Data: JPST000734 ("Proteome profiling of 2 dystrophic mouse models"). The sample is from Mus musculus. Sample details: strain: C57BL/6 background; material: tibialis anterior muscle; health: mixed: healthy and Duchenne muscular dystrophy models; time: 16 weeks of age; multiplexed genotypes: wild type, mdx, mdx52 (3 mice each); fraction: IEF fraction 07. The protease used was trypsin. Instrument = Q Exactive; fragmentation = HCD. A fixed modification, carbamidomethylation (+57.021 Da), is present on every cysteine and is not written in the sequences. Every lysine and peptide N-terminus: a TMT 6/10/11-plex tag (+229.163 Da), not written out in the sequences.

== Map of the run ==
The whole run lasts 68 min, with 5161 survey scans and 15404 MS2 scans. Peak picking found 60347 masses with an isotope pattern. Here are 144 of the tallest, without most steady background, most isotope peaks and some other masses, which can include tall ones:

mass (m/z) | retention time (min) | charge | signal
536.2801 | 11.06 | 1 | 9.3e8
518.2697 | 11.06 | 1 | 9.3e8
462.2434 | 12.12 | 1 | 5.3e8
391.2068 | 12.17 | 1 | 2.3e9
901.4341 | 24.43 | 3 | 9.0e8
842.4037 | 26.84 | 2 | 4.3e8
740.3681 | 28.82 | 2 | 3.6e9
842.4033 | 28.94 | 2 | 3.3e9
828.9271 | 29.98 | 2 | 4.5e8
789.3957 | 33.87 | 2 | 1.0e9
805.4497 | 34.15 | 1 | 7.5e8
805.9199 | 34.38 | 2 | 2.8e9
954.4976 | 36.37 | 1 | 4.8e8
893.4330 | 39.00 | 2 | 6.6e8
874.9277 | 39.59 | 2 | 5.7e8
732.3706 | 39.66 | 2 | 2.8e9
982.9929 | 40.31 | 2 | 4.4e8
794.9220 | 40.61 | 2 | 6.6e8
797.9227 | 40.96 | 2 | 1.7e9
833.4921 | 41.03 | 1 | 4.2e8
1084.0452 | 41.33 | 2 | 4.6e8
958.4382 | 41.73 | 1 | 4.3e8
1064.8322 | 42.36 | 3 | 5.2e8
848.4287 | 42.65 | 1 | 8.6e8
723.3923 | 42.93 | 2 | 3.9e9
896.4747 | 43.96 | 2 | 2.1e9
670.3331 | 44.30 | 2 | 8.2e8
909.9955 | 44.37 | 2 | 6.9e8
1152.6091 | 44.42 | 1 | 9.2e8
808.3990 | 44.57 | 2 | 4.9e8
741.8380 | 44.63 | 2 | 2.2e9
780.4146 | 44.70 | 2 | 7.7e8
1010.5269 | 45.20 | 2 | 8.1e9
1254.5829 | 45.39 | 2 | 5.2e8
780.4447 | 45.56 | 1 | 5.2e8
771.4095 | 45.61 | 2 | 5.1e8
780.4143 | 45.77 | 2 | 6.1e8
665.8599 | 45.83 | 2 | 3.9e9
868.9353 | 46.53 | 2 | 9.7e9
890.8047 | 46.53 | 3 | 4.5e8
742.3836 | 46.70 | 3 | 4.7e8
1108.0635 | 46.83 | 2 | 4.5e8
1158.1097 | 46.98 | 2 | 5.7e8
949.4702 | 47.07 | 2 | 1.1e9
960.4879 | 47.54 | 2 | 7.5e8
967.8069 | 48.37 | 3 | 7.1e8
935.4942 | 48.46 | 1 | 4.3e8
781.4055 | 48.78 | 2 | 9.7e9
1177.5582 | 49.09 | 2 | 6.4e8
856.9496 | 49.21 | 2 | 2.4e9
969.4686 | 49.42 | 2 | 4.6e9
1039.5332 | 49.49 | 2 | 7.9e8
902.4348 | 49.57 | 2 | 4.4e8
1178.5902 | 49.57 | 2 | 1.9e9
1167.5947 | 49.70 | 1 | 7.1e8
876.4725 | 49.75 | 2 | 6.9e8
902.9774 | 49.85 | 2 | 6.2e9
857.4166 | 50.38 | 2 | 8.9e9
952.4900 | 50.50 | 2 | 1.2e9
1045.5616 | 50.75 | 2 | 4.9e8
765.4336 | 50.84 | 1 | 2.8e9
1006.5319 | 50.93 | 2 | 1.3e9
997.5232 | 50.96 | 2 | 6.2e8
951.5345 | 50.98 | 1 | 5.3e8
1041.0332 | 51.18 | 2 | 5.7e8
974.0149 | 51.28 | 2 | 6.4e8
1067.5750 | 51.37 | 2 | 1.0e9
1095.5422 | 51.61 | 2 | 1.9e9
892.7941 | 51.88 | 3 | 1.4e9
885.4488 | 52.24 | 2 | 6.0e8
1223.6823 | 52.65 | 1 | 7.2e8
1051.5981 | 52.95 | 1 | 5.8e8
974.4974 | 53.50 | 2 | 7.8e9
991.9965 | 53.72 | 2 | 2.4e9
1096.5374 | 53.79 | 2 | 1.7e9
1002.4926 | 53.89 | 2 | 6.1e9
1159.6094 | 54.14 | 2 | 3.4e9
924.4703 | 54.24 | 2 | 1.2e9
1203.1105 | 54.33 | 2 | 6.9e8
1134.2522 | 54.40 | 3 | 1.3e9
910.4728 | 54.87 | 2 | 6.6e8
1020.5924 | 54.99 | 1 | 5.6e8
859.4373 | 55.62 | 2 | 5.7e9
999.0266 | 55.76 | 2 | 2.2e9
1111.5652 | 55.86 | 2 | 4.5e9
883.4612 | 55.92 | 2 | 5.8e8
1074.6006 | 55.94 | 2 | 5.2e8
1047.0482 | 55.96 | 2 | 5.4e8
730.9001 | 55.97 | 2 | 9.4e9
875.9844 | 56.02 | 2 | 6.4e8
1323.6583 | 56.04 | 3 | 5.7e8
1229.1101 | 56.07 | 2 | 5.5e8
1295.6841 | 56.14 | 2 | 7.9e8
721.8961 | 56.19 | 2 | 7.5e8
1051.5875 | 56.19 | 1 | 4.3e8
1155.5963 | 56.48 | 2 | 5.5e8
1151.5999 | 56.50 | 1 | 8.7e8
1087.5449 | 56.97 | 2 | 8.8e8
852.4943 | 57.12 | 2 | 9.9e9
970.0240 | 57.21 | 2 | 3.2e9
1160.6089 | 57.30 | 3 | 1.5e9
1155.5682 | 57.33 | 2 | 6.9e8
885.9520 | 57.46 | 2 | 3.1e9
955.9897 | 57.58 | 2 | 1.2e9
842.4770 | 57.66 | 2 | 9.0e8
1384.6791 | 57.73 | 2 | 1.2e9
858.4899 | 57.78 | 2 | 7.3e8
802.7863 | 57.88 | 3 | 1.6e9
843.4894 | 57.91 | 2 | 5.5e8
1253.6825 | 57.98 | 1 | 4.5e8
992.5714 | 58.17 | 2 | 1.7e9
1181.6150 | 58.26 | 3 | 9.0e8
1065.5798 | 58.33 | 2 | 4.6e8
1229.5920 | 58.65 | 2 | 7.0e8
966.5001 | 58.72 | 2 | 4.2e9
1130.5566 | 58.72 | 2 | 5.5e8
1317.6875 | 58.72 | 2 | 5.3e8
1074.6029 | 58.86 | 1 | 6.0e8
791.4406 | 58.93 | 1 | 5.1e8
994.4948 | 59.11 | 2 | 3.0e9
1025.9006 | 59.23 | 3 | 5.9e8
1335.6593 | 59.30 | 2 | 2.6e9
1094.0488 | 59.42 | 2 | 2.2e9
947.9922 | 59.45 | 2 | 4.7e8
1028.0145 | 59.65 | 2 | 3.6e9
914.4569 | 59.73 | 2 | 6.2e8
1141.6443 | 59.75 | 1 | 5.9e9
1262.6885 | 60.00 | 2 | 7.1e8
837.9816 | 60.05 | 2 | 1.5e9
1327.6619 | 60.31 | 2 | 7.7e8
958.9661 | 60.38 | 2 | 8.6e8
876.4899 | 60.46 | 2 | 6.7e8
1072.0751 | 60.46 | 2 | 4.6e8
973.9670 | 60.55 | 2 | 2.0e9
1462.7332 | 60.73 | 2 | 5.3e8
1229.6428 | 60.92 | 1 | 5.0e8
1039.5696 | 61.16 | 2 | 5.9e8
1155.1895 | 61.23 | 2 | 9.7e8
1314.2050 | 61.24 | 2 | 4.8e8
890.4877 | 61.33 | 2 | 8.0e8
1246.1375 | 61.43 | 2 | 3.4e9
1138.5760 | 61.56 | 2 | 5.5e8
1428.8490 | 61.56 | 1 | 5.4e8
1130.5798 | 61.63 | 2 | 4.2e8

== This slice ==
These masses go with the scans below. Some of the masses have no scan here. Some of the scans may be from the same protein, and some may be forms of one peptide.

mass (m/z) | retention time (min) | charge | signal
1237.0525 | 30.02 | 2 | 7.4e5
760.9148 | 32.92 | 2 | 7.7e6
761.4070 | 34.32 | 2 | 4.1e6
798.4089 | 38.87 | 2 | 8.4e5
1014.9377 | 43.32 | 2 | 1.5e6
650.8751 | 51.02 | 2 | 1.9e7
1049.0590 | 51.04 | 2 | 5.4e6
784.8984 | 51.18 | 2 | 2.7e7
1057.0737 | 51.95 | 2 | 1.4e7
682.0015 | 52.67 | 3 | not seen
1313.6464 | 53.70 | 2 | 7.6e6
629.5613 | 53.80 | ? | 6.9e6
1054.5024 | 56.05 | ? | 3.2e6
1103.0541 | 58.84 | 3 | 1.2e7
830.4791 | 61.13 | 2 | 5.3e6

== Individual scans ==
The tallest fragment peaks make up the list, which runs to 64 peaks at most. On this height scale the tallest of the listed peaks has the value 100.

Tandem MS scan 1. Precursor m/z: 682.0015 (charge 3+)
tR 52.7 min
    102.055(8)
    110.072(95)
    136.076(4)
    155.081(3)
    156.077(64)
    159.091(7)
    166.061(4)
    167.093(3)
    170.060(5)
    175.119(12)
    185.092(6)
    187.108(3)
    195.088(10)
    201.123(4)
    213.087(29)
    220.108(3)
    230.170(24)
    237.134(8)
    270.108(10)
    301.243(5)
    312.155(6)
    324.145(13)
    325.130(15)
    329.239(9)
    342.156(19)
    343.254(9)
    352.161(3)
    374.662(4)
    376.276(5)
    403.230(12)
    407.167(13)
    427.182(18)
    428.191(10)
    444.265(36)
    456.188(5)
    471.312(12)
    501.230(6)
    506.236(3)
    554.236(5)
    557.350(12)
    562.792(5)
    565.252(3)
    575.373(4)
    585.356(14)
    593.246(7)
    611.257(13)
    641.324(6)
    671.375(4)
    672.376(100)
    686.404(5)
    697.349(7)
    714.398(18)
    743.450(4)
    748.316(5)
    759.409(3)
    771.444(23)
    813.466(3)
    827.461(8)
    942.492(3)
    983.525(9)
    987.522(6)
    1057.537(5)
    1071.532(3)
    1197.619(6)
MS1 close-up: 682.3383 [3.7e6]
Matches:
  VDIDVPDVDVHGPDWH [confident]
From: AHNAK nucleoprotein (Ahnak, E9Q616)
Marked peaks: 110.072 -> imm. H, 155.081 -> int GP, 156.077 -> y1, 159.091 -> imm. W, 167.093 -> int HG-CO, 185.092 -> int PD-CO, 195.088 -> int HG, 213.087 -> int PD, 230.170 -> cleaved tag, 237.134 -> int VH, 270.108 -> int GPD, 301.243 -> a1, 312.155 -> int DVP, 324.145 -> y2-H2O, 329.239 -> b1, 342.156 -> y2, 352.161 -> int DVH, 374.662 -> y6(2+), 407.167 -> int HGPD, 427.182 -> int DVPD, 444.265 -> b2, 456.188 -> int GPDW, 554.236 -> y4, 557.350 -> b3, 593.246 -> y5-H2O, 611.257 -> y5, 672.376 -> b4, 743.450 -> a5, 748.316 -> y6, 771.444 -> b5, 983.525 -> b7, 1197.619 -> b9

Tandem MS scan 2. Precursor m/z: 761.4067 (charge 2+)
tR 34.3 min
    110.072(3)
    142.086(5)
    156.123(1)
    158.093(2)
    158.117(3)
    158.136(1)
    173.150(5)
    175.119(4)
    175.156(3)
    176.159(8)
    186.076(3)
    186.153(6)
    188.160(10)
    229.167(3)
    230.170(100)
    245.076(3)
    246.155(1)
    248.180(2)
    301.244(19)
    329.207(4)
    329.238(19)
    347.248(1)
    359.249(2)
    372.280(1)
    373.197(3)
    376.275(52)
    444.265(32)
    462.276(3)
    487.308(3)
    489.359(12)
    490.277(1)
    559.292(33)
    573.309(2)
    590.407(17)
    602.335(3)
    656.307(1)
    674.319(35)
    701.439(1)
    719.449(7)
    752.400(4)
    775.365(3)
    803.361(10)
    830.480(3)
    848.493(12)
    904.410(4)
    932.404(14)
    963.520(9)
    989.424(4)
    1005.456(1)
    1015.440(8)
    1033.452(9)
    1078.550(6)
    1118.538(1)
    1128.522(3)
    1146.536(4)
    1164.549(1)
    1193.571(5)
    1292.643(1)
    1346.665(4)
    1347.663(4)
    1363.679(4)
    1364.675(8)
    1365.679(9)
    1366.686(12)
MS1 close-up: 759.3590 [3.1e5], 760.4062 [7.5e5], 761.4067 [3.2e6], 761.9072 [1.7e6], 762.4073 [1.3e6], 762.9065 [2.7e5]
Matches:
  VDDN[Deamidated]EETIK [confident]
From: Adenylate kinase isoenzyme 1 (Ak1, Q9R0Y5)
Marked peaks: 230.170 -> cleaved tag, 245.076 -> int N[Deamidated]E, 301.244 -> a1, 329.238 -> b1, 359.249 -> y1-NH3, 376.275 -> y1, 444.265 -> b2, 489.359 -> y2, 559.292 -> b3, 590.407 -> y3, 656.307 -> b4-H2O, 674.319 -> b4, 701.439 -> y4-H2O, 719.449 -> y4, 752.400 -> prec-H2O(2+), 775.365 -> a5, 803.361 -> b5, 830.480 -> y5-H2O, 848.493 -> y5, 904.410 -> a6, 932.404 -> b6, 963.520 -> y6, 1005.456 -> a7, 1015.440 -> b7-H2O, 1033.452 -> b7, 1078.550 -> y7, 1118.538 -> a8, 1128.522 -> b8-H2O, 1146.536 -> b8, 1193.571 -> y8

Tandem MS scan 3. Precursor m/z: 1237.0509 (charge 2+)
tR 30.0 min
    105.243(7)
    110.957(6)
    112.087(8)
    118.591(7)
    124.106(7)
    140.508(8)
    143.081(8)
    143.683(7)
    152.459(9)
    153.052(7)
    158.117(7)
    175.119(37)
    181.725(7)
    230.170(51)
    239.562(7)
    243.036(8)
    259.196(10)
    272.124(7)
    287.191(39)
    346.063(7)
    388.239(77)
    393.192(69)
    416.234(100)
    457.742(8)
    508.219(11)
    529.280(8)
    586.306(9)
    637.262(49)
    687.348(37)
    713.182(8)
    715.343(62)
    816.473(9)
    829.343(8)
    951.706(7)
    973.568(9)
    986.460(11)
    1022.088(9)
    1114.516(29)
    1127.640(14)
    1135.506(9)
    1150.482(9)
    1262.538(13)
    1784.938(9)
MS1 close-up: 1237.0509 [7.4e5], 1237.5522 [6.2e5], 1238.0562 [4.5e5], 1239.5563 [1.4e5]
Matches:
  GEP[Oxidation]GEP[Oxidation]GTAGPP[Oxidation]GPSVGDEDSMR [likely]
From: Collagen alpha-2(IV) chain (Col4a2, P08122), if the peptide is right
Marked peaks: 112.087 -> imm. R-NH3, 175.119 -> y1, 230.170 -> cleaved tag, 259.196 -> a1, 272.124 -> int P[Oxidation]GT, 287.191 -> b1, 388.239 -> a2, 393.192 -> y3, 416.234 -> b2, 508.219 -> y4, 529.280 -> b3, 586.306 -> b4, 637.262 -> y5, 687.348 -> a5, 715.343 -> b5, 986.460 -> b8, 1114.516 -> b10, 1262.538 -> y12

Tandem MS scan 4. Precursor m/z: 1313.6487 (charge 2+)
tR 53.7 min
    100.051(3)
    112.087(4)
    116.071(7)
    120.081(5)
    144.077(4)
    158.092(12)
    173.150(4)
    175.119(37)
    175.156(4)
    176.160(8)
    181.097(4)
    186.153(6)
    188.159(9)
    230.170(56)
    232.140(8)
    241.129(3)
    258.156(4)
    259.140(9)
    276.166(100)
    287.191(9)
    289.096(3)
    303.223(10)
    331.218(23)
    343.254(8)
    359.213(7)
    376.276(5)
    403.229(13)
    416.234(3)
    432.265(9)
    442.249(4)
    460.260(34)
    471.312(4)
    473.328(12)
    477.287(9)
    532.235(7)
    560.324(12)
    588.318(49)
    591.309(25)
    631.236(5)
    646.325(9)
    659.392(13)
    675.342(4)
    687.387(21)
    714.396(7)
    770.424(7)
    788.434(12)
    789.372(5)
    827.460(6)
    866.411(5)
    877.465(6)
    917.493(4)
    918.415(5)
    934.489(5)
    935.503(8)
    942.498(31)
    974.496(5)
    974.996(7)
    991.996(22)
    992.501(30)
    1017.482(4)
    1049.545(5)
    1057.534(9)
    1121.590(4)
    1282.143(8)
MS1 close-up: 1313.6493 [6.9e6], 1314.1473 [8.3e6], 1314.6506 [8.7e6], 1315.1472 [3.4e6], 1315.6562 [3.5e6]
Matches:
  TEQVTFGGPTAQVVEM[Oxidation]DLSDTR [probable]
From: a variant or close relative of Synemin (Synm, Q70IV5)
Marked peaks: 112.087 -> imm. R-NH3, 120.081 -> imm. F, 158.092 -> y1-NH3, 175.119 -> y1, 230.170 -> cleaved tag, 258.156 -> y2-H2O, 259.140 -> y2-NH3, 276.166 -> y2, 303.223 -> a1, 331.218 -> b1, 432.265 -> a2, 442.249 -> b2-H2O, 460.260 -> b2, 560.324 -> a3, 588.318 -> b3, 591.309 -> y5, 659.392 -> a4, 687.387 -> b4, 770.424 -> b5-H2O, 788.434 -> b5, 789.372 -> y14(2+), 917.493 -> b6-H2O, 918.415 -> y8-CH4SO, 935.503 -> b6, 1017.482 -> y9-CH4SO, 1049.545 -> b8

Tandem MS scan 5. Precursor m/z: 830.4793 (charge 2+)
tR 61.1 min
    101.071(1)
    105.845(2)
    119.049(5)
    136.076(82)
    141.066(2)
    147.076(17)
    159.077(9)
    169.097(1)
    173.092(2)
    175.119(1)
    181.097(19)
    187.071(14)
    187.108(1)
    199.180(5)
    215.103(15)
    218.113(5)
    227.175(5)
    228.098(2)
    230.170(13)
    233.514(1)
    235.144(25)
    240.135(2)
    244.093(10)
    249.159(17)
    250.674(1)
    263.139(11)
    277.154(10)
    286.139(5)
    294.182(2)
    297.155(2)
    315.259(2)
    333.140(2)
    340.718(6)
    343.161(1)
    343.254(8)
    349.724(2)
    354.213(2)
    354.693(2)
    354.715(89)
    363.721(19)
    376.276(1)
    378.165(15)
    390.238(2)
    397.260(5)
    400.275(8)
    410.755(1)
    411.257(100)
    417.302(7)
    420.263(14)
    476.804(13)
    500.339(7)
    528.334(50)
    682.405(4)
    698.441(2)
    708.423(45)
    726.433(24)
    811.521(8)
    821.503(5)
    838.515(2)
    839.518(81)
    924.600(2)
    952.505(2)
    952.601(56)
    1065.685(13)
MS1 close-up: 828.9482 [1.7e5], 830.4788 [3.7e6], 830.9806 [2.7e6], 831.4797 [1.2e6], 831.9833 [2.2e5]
Matches:
  IGQPTLLLYVDAGA [confident]
From: Adenylate kinase isoenzyme 1 (Ak1, Q9R0Y5)
Marked peaks: 101.071 -> imm. Q, 136.076 -> imm. Y, 147.076 -> y2, 159.077 -> int DA-CO, 187.071 -> int DA, 187.108 -> int VD-CO, 199.180 -> int LL-CO, 215.103 -> int VD, 218.113 -> y3, 227.175 -> int LL, 230.170 -> cleaved tag, 235.144 -> int YV-CO, 244.093 -> int DAG, 249.159 -> int LY-CO, 263.139 -> int YV, 277.154 -> int LY, 286.139 -> int VDA, 315.259 -> a1, 333.140 -> y4, 343.161 -> int VDAG, 343.254 -> b1, 378.165 -> int YVD, 390.238 -> int LLY, 400.275 -> b2, 500.339 -> a3, 528.334 -> b3, 698.441 -> a5, 708.423 -> b5-H2O, 726.433 -> b5, 811.521 -> a6, 821.503 -> b6-H2O, 839.518 -> b6, 924.600 -> a7, 952.601 -> b7, 1065.685 -> b8

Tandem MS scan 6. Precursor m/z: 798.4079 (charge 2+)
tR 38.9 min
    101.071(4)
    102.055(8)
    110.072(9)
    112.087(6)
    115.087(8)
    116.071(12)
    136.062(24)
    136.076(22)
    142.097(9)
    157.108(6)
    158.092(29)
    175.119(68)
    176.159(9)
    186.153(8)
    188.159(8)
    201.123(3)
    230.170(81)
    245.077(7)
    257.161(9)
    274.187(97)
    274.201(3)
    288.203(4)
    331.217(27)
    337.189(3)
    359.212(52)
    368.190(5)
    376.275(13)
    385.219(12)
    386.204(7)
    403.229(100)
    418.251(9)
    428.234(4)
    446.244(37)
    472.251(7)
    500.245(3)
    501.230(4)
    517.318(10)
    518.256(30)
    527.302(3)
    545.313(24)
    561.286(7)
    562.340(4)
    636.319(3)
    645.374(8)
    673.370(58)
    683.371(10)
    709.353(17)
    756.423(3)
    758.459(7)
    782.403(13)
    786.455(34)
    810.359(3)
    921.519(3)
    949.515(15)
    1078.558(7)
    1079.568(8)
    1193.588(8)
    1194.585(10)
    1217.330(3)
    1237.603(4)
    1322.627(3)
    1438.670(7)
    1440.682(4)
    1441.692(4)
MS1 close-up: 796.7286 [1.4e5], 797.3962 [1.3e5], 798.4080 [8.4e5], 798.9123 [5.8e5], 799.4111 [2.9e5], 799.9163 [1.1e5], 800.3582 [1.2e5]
Matches:
  ESVQLYEDEVR [confident]
From: Synemin (Synm, Q70IV5)
Marked peaks: 101.071 -> imm. Q, 102.055 -> imm. E, 112.087 -> imm. R-NH3, 136.076 -> imm. Y, 157.108 -> y1-H2O, 158.092 -> y1-NH3, 175.119 -> y1, 230.170 -> cleaved tag, 245.077 -> int ED, 257.161 -> y2-NH3, 274.187 -> y2, 331.217 -> a1, 359.212 -> b1, 385.219 -> y3-H2O, 386.204 -> y3-NH3, 403.229 -> y3, 418.251 -> a2, 428.234 -> b2-H2O, 446.244 -> b2, 500.245 -> y4-H2O, 501.230 -> y4-NH3, 517.318 -> a3, 518.256 -> y4, 527.302 -> b3-H2O, 545.313 -> b3, 645.374 -> a4, 673.370 -> b4, 758.459 -> a5, 786.455 -> b5, 810.359 -> y6, 921.519 -> a6, 949.515 -> b6, 1078.558 -> b7, 1079.568 -> b7 13C, 1193.588 -> b8, 1194.585 -> b8 13C, 1237.603 -> y10, 1322.627 -> b9

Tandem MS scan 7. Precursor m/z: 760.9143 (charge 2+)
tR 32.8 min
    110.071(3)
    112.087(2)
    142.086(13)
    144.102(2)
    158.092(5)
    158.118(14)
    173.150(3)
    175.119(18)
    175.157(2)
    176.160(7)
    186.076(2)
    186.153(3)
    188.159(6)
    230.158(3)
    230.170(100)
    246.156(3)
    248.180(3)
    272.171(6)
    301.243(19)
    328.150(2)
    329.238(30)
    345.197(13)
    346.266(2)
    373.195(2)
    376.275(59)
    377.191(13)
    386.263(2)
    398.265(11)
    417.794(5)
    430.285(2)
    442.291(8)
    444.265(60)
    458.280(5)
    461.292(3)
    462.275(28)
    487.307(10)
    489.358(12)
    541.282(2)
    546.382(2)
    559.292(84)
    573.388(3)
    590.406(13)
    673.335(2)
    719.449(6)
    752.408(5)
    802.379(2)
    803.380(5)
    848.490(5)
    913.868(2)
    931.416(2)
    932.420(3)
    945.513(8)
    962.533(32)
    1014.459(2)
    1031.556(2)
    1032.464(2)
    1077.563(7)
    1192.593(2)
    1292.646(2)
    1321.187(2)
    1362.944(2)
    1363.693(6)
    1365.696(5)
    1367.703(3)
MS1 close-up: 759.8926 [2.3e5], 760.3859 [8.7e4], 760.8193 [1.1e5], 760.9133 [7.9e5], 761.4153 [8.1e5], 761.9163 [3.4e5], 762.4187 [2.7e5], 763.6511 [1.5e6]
Compared with scan 2, this peptide measures about 0.98 Da lighter. Recurring here: that scan's b1, b2, b3, y1, y2, y3, y4 and y5. Shifted by that mass: scan 2's b4 to 673.335, b5 to 802.379, b6 to 931.416, b7 to 1032.464, y6 to 962.533.
Matches:
  VDDNEETIK [confident]
From: Adenylate kinase isoenzyme 1 (Ak1, Q9R0Y5)
Marked peaks: 230.170 -> cleaved tag, 301.243 -> a1, 329.238 -> b1, 376.275 -> y1, 444.265 -> b2, 489.358 -> y2, 541.282 -> b3-H2O, 559.292 -> b3, 590.406 -> y3, 673.335 -> b4, 719.449 -> y4, 802.379 -> b5, 848.490 -> y5, 931.416 -> b6, 945.513 -> y6-NH3, 962.533 -> y6, 1014.459 -> b7-H2O, 1032.464 -> b7, 1077.563 -> y7, 1192.593 -> y8

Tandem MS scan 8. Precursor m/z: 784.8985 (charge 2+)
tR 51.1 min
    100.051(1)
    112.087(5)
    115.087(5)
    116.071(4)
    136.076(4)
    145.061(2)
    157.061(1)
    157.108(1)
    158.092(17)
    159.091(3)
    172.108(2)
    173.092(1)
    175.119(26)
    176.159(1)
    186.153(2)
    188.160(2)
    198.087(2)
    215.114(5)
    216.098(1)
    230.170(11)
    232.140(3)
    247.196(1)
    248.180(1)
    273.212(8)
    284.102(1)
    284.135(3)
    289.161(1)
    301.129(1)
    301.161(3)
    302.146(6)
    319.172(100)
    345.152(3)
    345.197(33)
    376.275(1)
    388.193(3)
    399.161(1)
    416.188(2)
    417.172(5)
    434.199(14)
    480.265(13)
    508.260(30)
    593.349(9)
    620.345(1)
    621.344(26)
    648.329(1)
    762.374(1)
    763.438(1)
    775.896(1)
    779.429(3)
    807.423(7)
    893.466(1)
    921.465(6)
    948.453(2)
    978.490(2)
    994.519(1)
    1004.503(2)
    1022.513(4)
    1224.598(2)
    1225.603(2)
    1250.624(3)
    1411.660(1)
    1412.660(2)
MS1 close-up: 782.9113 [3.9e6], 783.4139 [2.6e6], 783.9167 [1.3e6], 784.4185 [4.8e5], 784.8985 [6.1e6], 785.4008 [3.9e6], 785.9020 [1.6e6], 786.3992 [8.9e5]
Matches:
  DYIWNTLN[Deamidated]SGR [confident]
From: Citrate synthase, mitochondrial (Cs, Q9CZU6)
Marked peaks: 112.087 -> imm. R-NH3, 136.076 -> imm. Y, 145.061 -> int SG, 157.108 -> y1-H2O, 158.092 -> y1-NH3, 159.091 -> imm. W, 175.119 -> y1, 198.087 -> int NT-H2O, 215.114 -> y2-NH3, 216.098 -> int NT, 230.170 -> cleaved tag, 232.140 -> y2, 301.129 -> int WN, 301.161 -> y3-H2O, 302.146 -> y3-NH3, 319.172 -> y3, 345.197 -> b1, 416.188 -> y4-H2O, 417.172 -> y4-NH3, 434.199 -> y4, 480.265 -> a2, 508.260 -> b2, 593.349 -> a3, 621.344 -> b3, 648.329 -> y6, 762.374 -> y7, 775.896 -> prec-H2O(2+), 779.429 -> a4, 807.423 -> b4, 893.466 -> a5, 921.465 -> b5, 948.453 -> y8, 994.519 -> a6, 1004.503 -> b6-H2O, 1022.513 -> b6, 1224.598 -> y10, 1225.603 -> y10 13C, 1250.624 -> b8

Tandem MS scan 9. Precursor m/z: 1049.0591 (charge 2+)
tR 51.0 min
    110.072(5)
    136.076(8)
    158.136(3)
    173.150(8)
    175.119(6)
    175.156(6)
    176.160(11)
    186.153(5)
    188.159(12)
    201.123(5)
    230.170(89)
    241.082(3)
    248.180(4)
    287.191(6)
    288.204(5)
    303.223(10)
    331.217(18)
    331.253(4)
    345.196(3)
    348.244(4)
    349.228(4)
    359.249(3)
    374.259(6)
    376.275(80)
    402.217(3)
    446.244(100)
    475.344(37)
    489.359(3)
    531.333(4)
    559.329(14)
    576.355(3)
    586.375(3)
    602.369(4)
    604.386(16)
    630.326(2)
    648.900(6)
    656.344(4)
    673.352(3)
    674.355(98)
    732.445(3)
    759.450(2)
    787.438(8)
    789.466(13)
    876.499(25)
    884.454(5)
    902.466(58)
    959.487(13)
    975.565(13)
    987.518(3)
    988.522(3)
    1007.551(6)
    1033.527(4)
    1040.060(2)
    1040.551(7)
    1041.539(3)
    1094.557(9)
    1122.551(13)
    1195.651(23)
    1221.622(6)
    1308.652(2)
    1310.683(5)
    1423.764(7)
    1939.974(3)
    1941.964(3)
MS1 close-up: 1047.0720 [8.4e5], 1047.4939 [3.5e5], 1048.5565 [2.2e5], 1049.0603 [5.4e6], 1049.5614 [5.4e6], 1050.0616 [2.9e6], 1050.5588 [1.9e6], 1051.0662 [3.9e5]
Matches:
  TDLDLDGYVSGQEVK [confident]
From: Epidermal growth factor receptor substrate 15-like 1 (Eps15l1, Q60902)
Marked peaks: 136.076 -> imm. Y, 230.170 -> cleaved tag, 303.223 -> a1, 331.217 -> b1, 359.249 -> y1-NH3, 376.275 -> y1, 446.244 -> b2, 475.344 -> y2, 531.333 -> a3, 559.329 -> b3, 586.375 -> y3-H2O, 604.386 -> y3, 656.344 -> b4-H2O, 674.355 -> b4, 732.445 -> y4, 759.450 -> a5, 787.438 -> b5, 789.466 -> y5, 876.499 -> y6, 884.454 -> b6-H2O, 902.466 -> b6, 959.487 -> b7, 975.565 -> y7, 1040.060 -> prec-H2O(2+), 1040.551 -> prec-NH3(2+), 1094.557 -> a8, 1122.551 -> b8, 1195.651 -> y9, 1221.622 -> b9, 1308.652 -> b10, 1310.683 -> y10, 1423.764 -> y11

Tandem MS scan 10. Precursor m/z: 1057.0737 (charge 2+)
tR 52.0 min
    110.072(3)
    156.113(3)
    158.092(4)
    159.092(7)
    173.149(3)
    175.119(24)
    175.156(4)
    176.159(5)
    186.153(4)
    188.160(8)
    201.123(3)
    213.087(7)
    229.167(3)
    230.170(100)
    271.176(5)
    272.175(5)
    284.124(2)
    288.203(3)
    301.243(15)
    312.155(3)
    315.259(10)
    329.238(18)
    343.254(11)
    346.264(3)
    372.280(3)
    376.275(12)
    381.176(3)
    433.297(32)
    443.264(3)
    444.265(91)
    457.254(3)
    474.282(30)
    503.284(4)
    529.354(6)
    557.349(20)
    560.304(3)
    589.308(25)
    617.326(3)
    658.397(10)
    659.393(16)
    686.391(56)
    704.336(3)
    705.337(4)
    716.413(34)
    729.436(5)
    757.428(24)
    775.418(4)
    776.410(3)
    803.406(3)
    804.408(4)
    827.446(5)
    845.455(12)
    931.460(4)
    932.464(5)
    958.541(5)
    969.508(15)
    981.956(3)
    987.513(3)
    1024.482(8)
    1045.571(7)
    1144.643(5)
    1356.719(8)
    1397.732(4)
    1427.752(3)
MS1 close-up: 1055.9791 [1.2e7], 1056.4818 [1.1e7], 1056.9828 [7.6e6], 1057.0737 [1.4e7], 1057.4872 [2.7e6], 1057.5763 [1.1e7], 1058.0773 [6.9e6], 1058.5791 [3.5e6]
Matches:
  VDIEAPDVSIEGPEGK [confident]
From: AHNAK nucleoprotein (Ahnak, E9Q616)
Marked peaks: 201.123 -> int SI, 213.087 -> int PD, 230.170 -> cleaved tag, 284.124 -> int APD, 301.243 -> a1, 312.155 -> int PDV, 329.238 -> b1, 376.275 -> y1, 433.297 -> y2, 444.265 -> b2, 529.354 -> a3, 557.349 -> b3, 658.397 -> a4, 659.393 -> y4, 686.391 -> b4, 716.413 -> y5, 729.436 -> a5, 757.428 -> b5, 827.446 -> y6-H2O, 845.455 -> y6, 958.541 -> y7, 969.508 -> b7, 1045.571 -> y8, 1144.643 -> y9, 1356.719 -> y11, 1397.732 -> b11, 1427.752 -> y12

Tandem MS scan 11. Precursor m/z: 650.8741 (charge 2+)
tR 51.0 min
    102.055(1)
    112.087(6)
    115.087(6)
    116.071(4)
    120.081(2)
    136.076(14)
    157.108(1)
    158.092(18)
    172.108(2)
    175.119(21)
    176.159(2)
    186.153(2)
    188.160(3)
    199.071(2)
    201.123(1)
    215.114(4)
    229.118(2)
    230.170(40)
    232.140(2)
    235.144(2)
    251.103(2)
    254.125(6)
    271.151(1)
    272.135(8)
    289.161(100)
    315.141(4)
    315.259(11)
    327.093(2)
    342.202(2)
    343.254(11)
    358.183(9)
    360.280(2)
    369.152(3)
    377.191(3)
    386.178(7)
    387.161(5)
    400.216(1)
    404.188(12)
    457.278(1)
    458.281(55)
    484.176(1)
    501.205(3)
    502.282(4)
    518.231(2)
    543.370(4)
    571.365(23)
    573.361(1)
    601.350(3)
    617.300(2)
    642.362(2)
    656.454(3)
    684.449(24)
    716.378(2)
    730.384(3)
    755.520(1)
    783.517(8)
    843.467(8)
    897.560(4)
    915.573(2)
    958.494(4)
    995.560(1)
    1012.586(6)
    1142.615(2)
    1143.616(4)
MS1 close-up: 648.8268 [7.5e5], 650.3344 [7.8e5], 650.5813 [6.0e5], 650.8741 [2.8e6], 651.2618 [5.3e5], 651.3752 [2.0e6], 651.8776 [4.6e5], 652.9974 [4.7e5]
Matches:
  IDILVNN[Deamidated]GGR [confident]
From: Dehydrogenase/reductase SDR family member 7 (Dhrs7, Q9CXR1)
Marked peaks: 112.087 -> imm. R-NH3, 157.108 -> y1-H2O, 158.092 -> y1-NH3, 175.119 -> y1, 201.123 -> int DI-CO, 215.114 -> y2-NH3, 229.118 -> int DI, 230.170 -> cleaved tag, 232.140 -> y2, 251.103 -> y5-NH3(2+), 271.151 -> y3-H2O, 272.135 -> y3-NH3, 289.161 -> y3, 315.259 -> a1, 342.202 -> int DIL, 343.254 -> b1, 386.178 -> y4-H2O, 387.161 -> y4-NH3, 404.188 -> y4, 458.281 -> b2, 501.205 -> y5-NH3, 518.231 -> y5, 543.370 -> a3, 571.365 -> b3, 617.300 -> y6, 642.362 -> prec-NH3(2+), 656.454 -> a4, 684.449 -> b4, 730.384 -> y7, 755.520 -> a5, 783.517 -> b5, 843.467 -> y8, 897.560 -> b6, 958.494 -> y9, 995.560 -> b7-NH3, 1012.586 -> b7

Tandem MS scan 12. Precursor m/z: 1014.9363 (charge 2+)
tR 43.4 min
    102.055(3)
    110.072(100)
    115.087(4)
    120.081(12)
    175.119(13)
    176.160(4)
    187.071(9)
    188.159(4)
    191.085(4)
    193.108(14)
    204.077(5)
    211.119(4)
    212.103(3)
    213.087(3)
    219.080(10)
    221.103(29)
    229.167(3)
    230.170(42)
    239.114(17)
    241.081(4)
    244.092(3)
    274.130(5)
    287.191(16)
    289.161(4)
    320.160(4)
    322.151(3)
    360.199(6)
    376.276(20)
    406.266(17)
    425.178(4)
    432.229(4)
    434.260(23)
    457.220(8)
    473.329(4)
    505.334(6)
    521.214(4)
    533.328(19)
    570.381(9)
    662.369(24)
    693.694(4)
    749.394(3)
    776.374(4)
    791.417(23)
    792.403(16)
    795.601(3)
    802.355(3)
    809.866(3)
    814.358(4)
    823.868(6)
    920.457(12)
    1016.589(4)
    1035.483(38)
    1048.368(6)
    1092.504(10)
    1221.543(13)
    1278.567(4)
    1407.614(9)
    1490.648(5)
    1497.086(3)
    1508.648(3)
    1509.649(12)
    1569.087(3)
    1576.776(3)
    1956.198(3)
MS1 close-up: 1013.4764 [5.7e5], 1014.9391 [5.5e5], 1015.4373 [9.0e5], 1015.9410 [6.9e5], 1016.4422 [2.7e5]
Matches:
  GFVEEEDGEGETHM[Oxidation]AF [probable]
From: Synemin (Synm, Q70IV5)
Marked peaks: 102.055 -> imm. E, 110.072 -> imm. H, 120.081 -> imm. F, 187.071 -> int GE, 191.085 -> int M[Oxidation]A-CO, 211.119 -> int TH-CO, 219.080 -> int M[Oxidation]A, 221.103 -> int TH-H2O, 230.170 -> cleaved tag, 239.114 -> int TH, 244.092 -> int GEG, 287.191 -> b1, 320.160 -> y3-CH4SO, 406.266 -> a2, 425.178 -> int GETH, 434.260 -> b2, 457.220 -> y4-CH4SO, 505.334 -> a3, 521.214 -> y4, 533.328 -> b3, 662.369 -> b4, 791.417 -> b5, 814.358 -> b13-H2O(2+), 920.457 -> b6, 1035.483 -> b7, 1092.504 -> b8, 1221.543 -> b9, 1278.567 -> b10, 1407.614 -> b11, 1490.648 -> b12-H2O, 1508.648 -> b12

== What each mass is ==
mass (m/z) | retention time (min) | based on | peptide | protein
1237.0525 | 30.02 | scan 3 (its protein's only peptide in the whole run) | GEP[Oxidation]GEP[Oxidation]GTAGPP[Oxidation]GPSVGDEDSMR (uncertain) | Col4a2, if the peptide is right (rests on one peptide)
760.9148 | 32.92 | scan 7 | VDDNEETIK | Ak1
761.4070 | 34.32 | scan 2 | VDDN[Deamidated]EETIK | Ak1
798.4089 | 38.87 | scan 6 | ESVQLYEDEVR | Synm
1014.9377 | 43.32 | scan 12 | GFVEEEDGEGETHM[Oxidation]AF | Synm
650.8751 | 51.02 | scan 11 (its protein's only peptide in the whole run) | IDILVNN[Deamidated]GGR | Dhrs7 (rests on one peptide)
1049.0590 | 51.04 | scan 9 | TDLDLDGYVSGQEVK | Eps15l1
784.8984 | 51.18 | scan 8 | DYIWNTLN[Deamidated]SGR | Cs
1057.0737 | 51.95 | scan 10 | VDIEAPDVSIEGPEGK | Ahnak
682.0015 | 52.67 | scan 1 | VDIDVPDVDVHGPDWH | Ahnak
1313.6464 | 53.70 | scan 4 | TEQVTFGGPTAQVVEM[Oxidation]DLSDTR | a variant or close relative of Synm
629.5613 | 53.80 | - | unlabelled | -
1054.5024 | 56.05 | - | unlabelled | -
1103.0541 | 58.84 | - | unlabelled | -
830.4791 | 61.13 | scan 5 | IGQPTLLLYVDAGA | Ak1

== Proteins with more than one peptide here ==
- Scans 1 and 10: 2 peptides of AHNAK nucleoprotein (Ahnak, E9Q616). These scans cover residues 1413-1428 and 2606-2621 of its 5656 residues.
- Scans 2, 5 and 7: 2 peptides of Adenylate kinase isoenzyme 1 (Ak1, Q9R0Y5). These scans cover residues 109-122 and 139-147 of its 194 residues.
- Scans 4, 6 and 12: 3 peptides of Synemin (Synm, Q70IV5) or of its close relatives.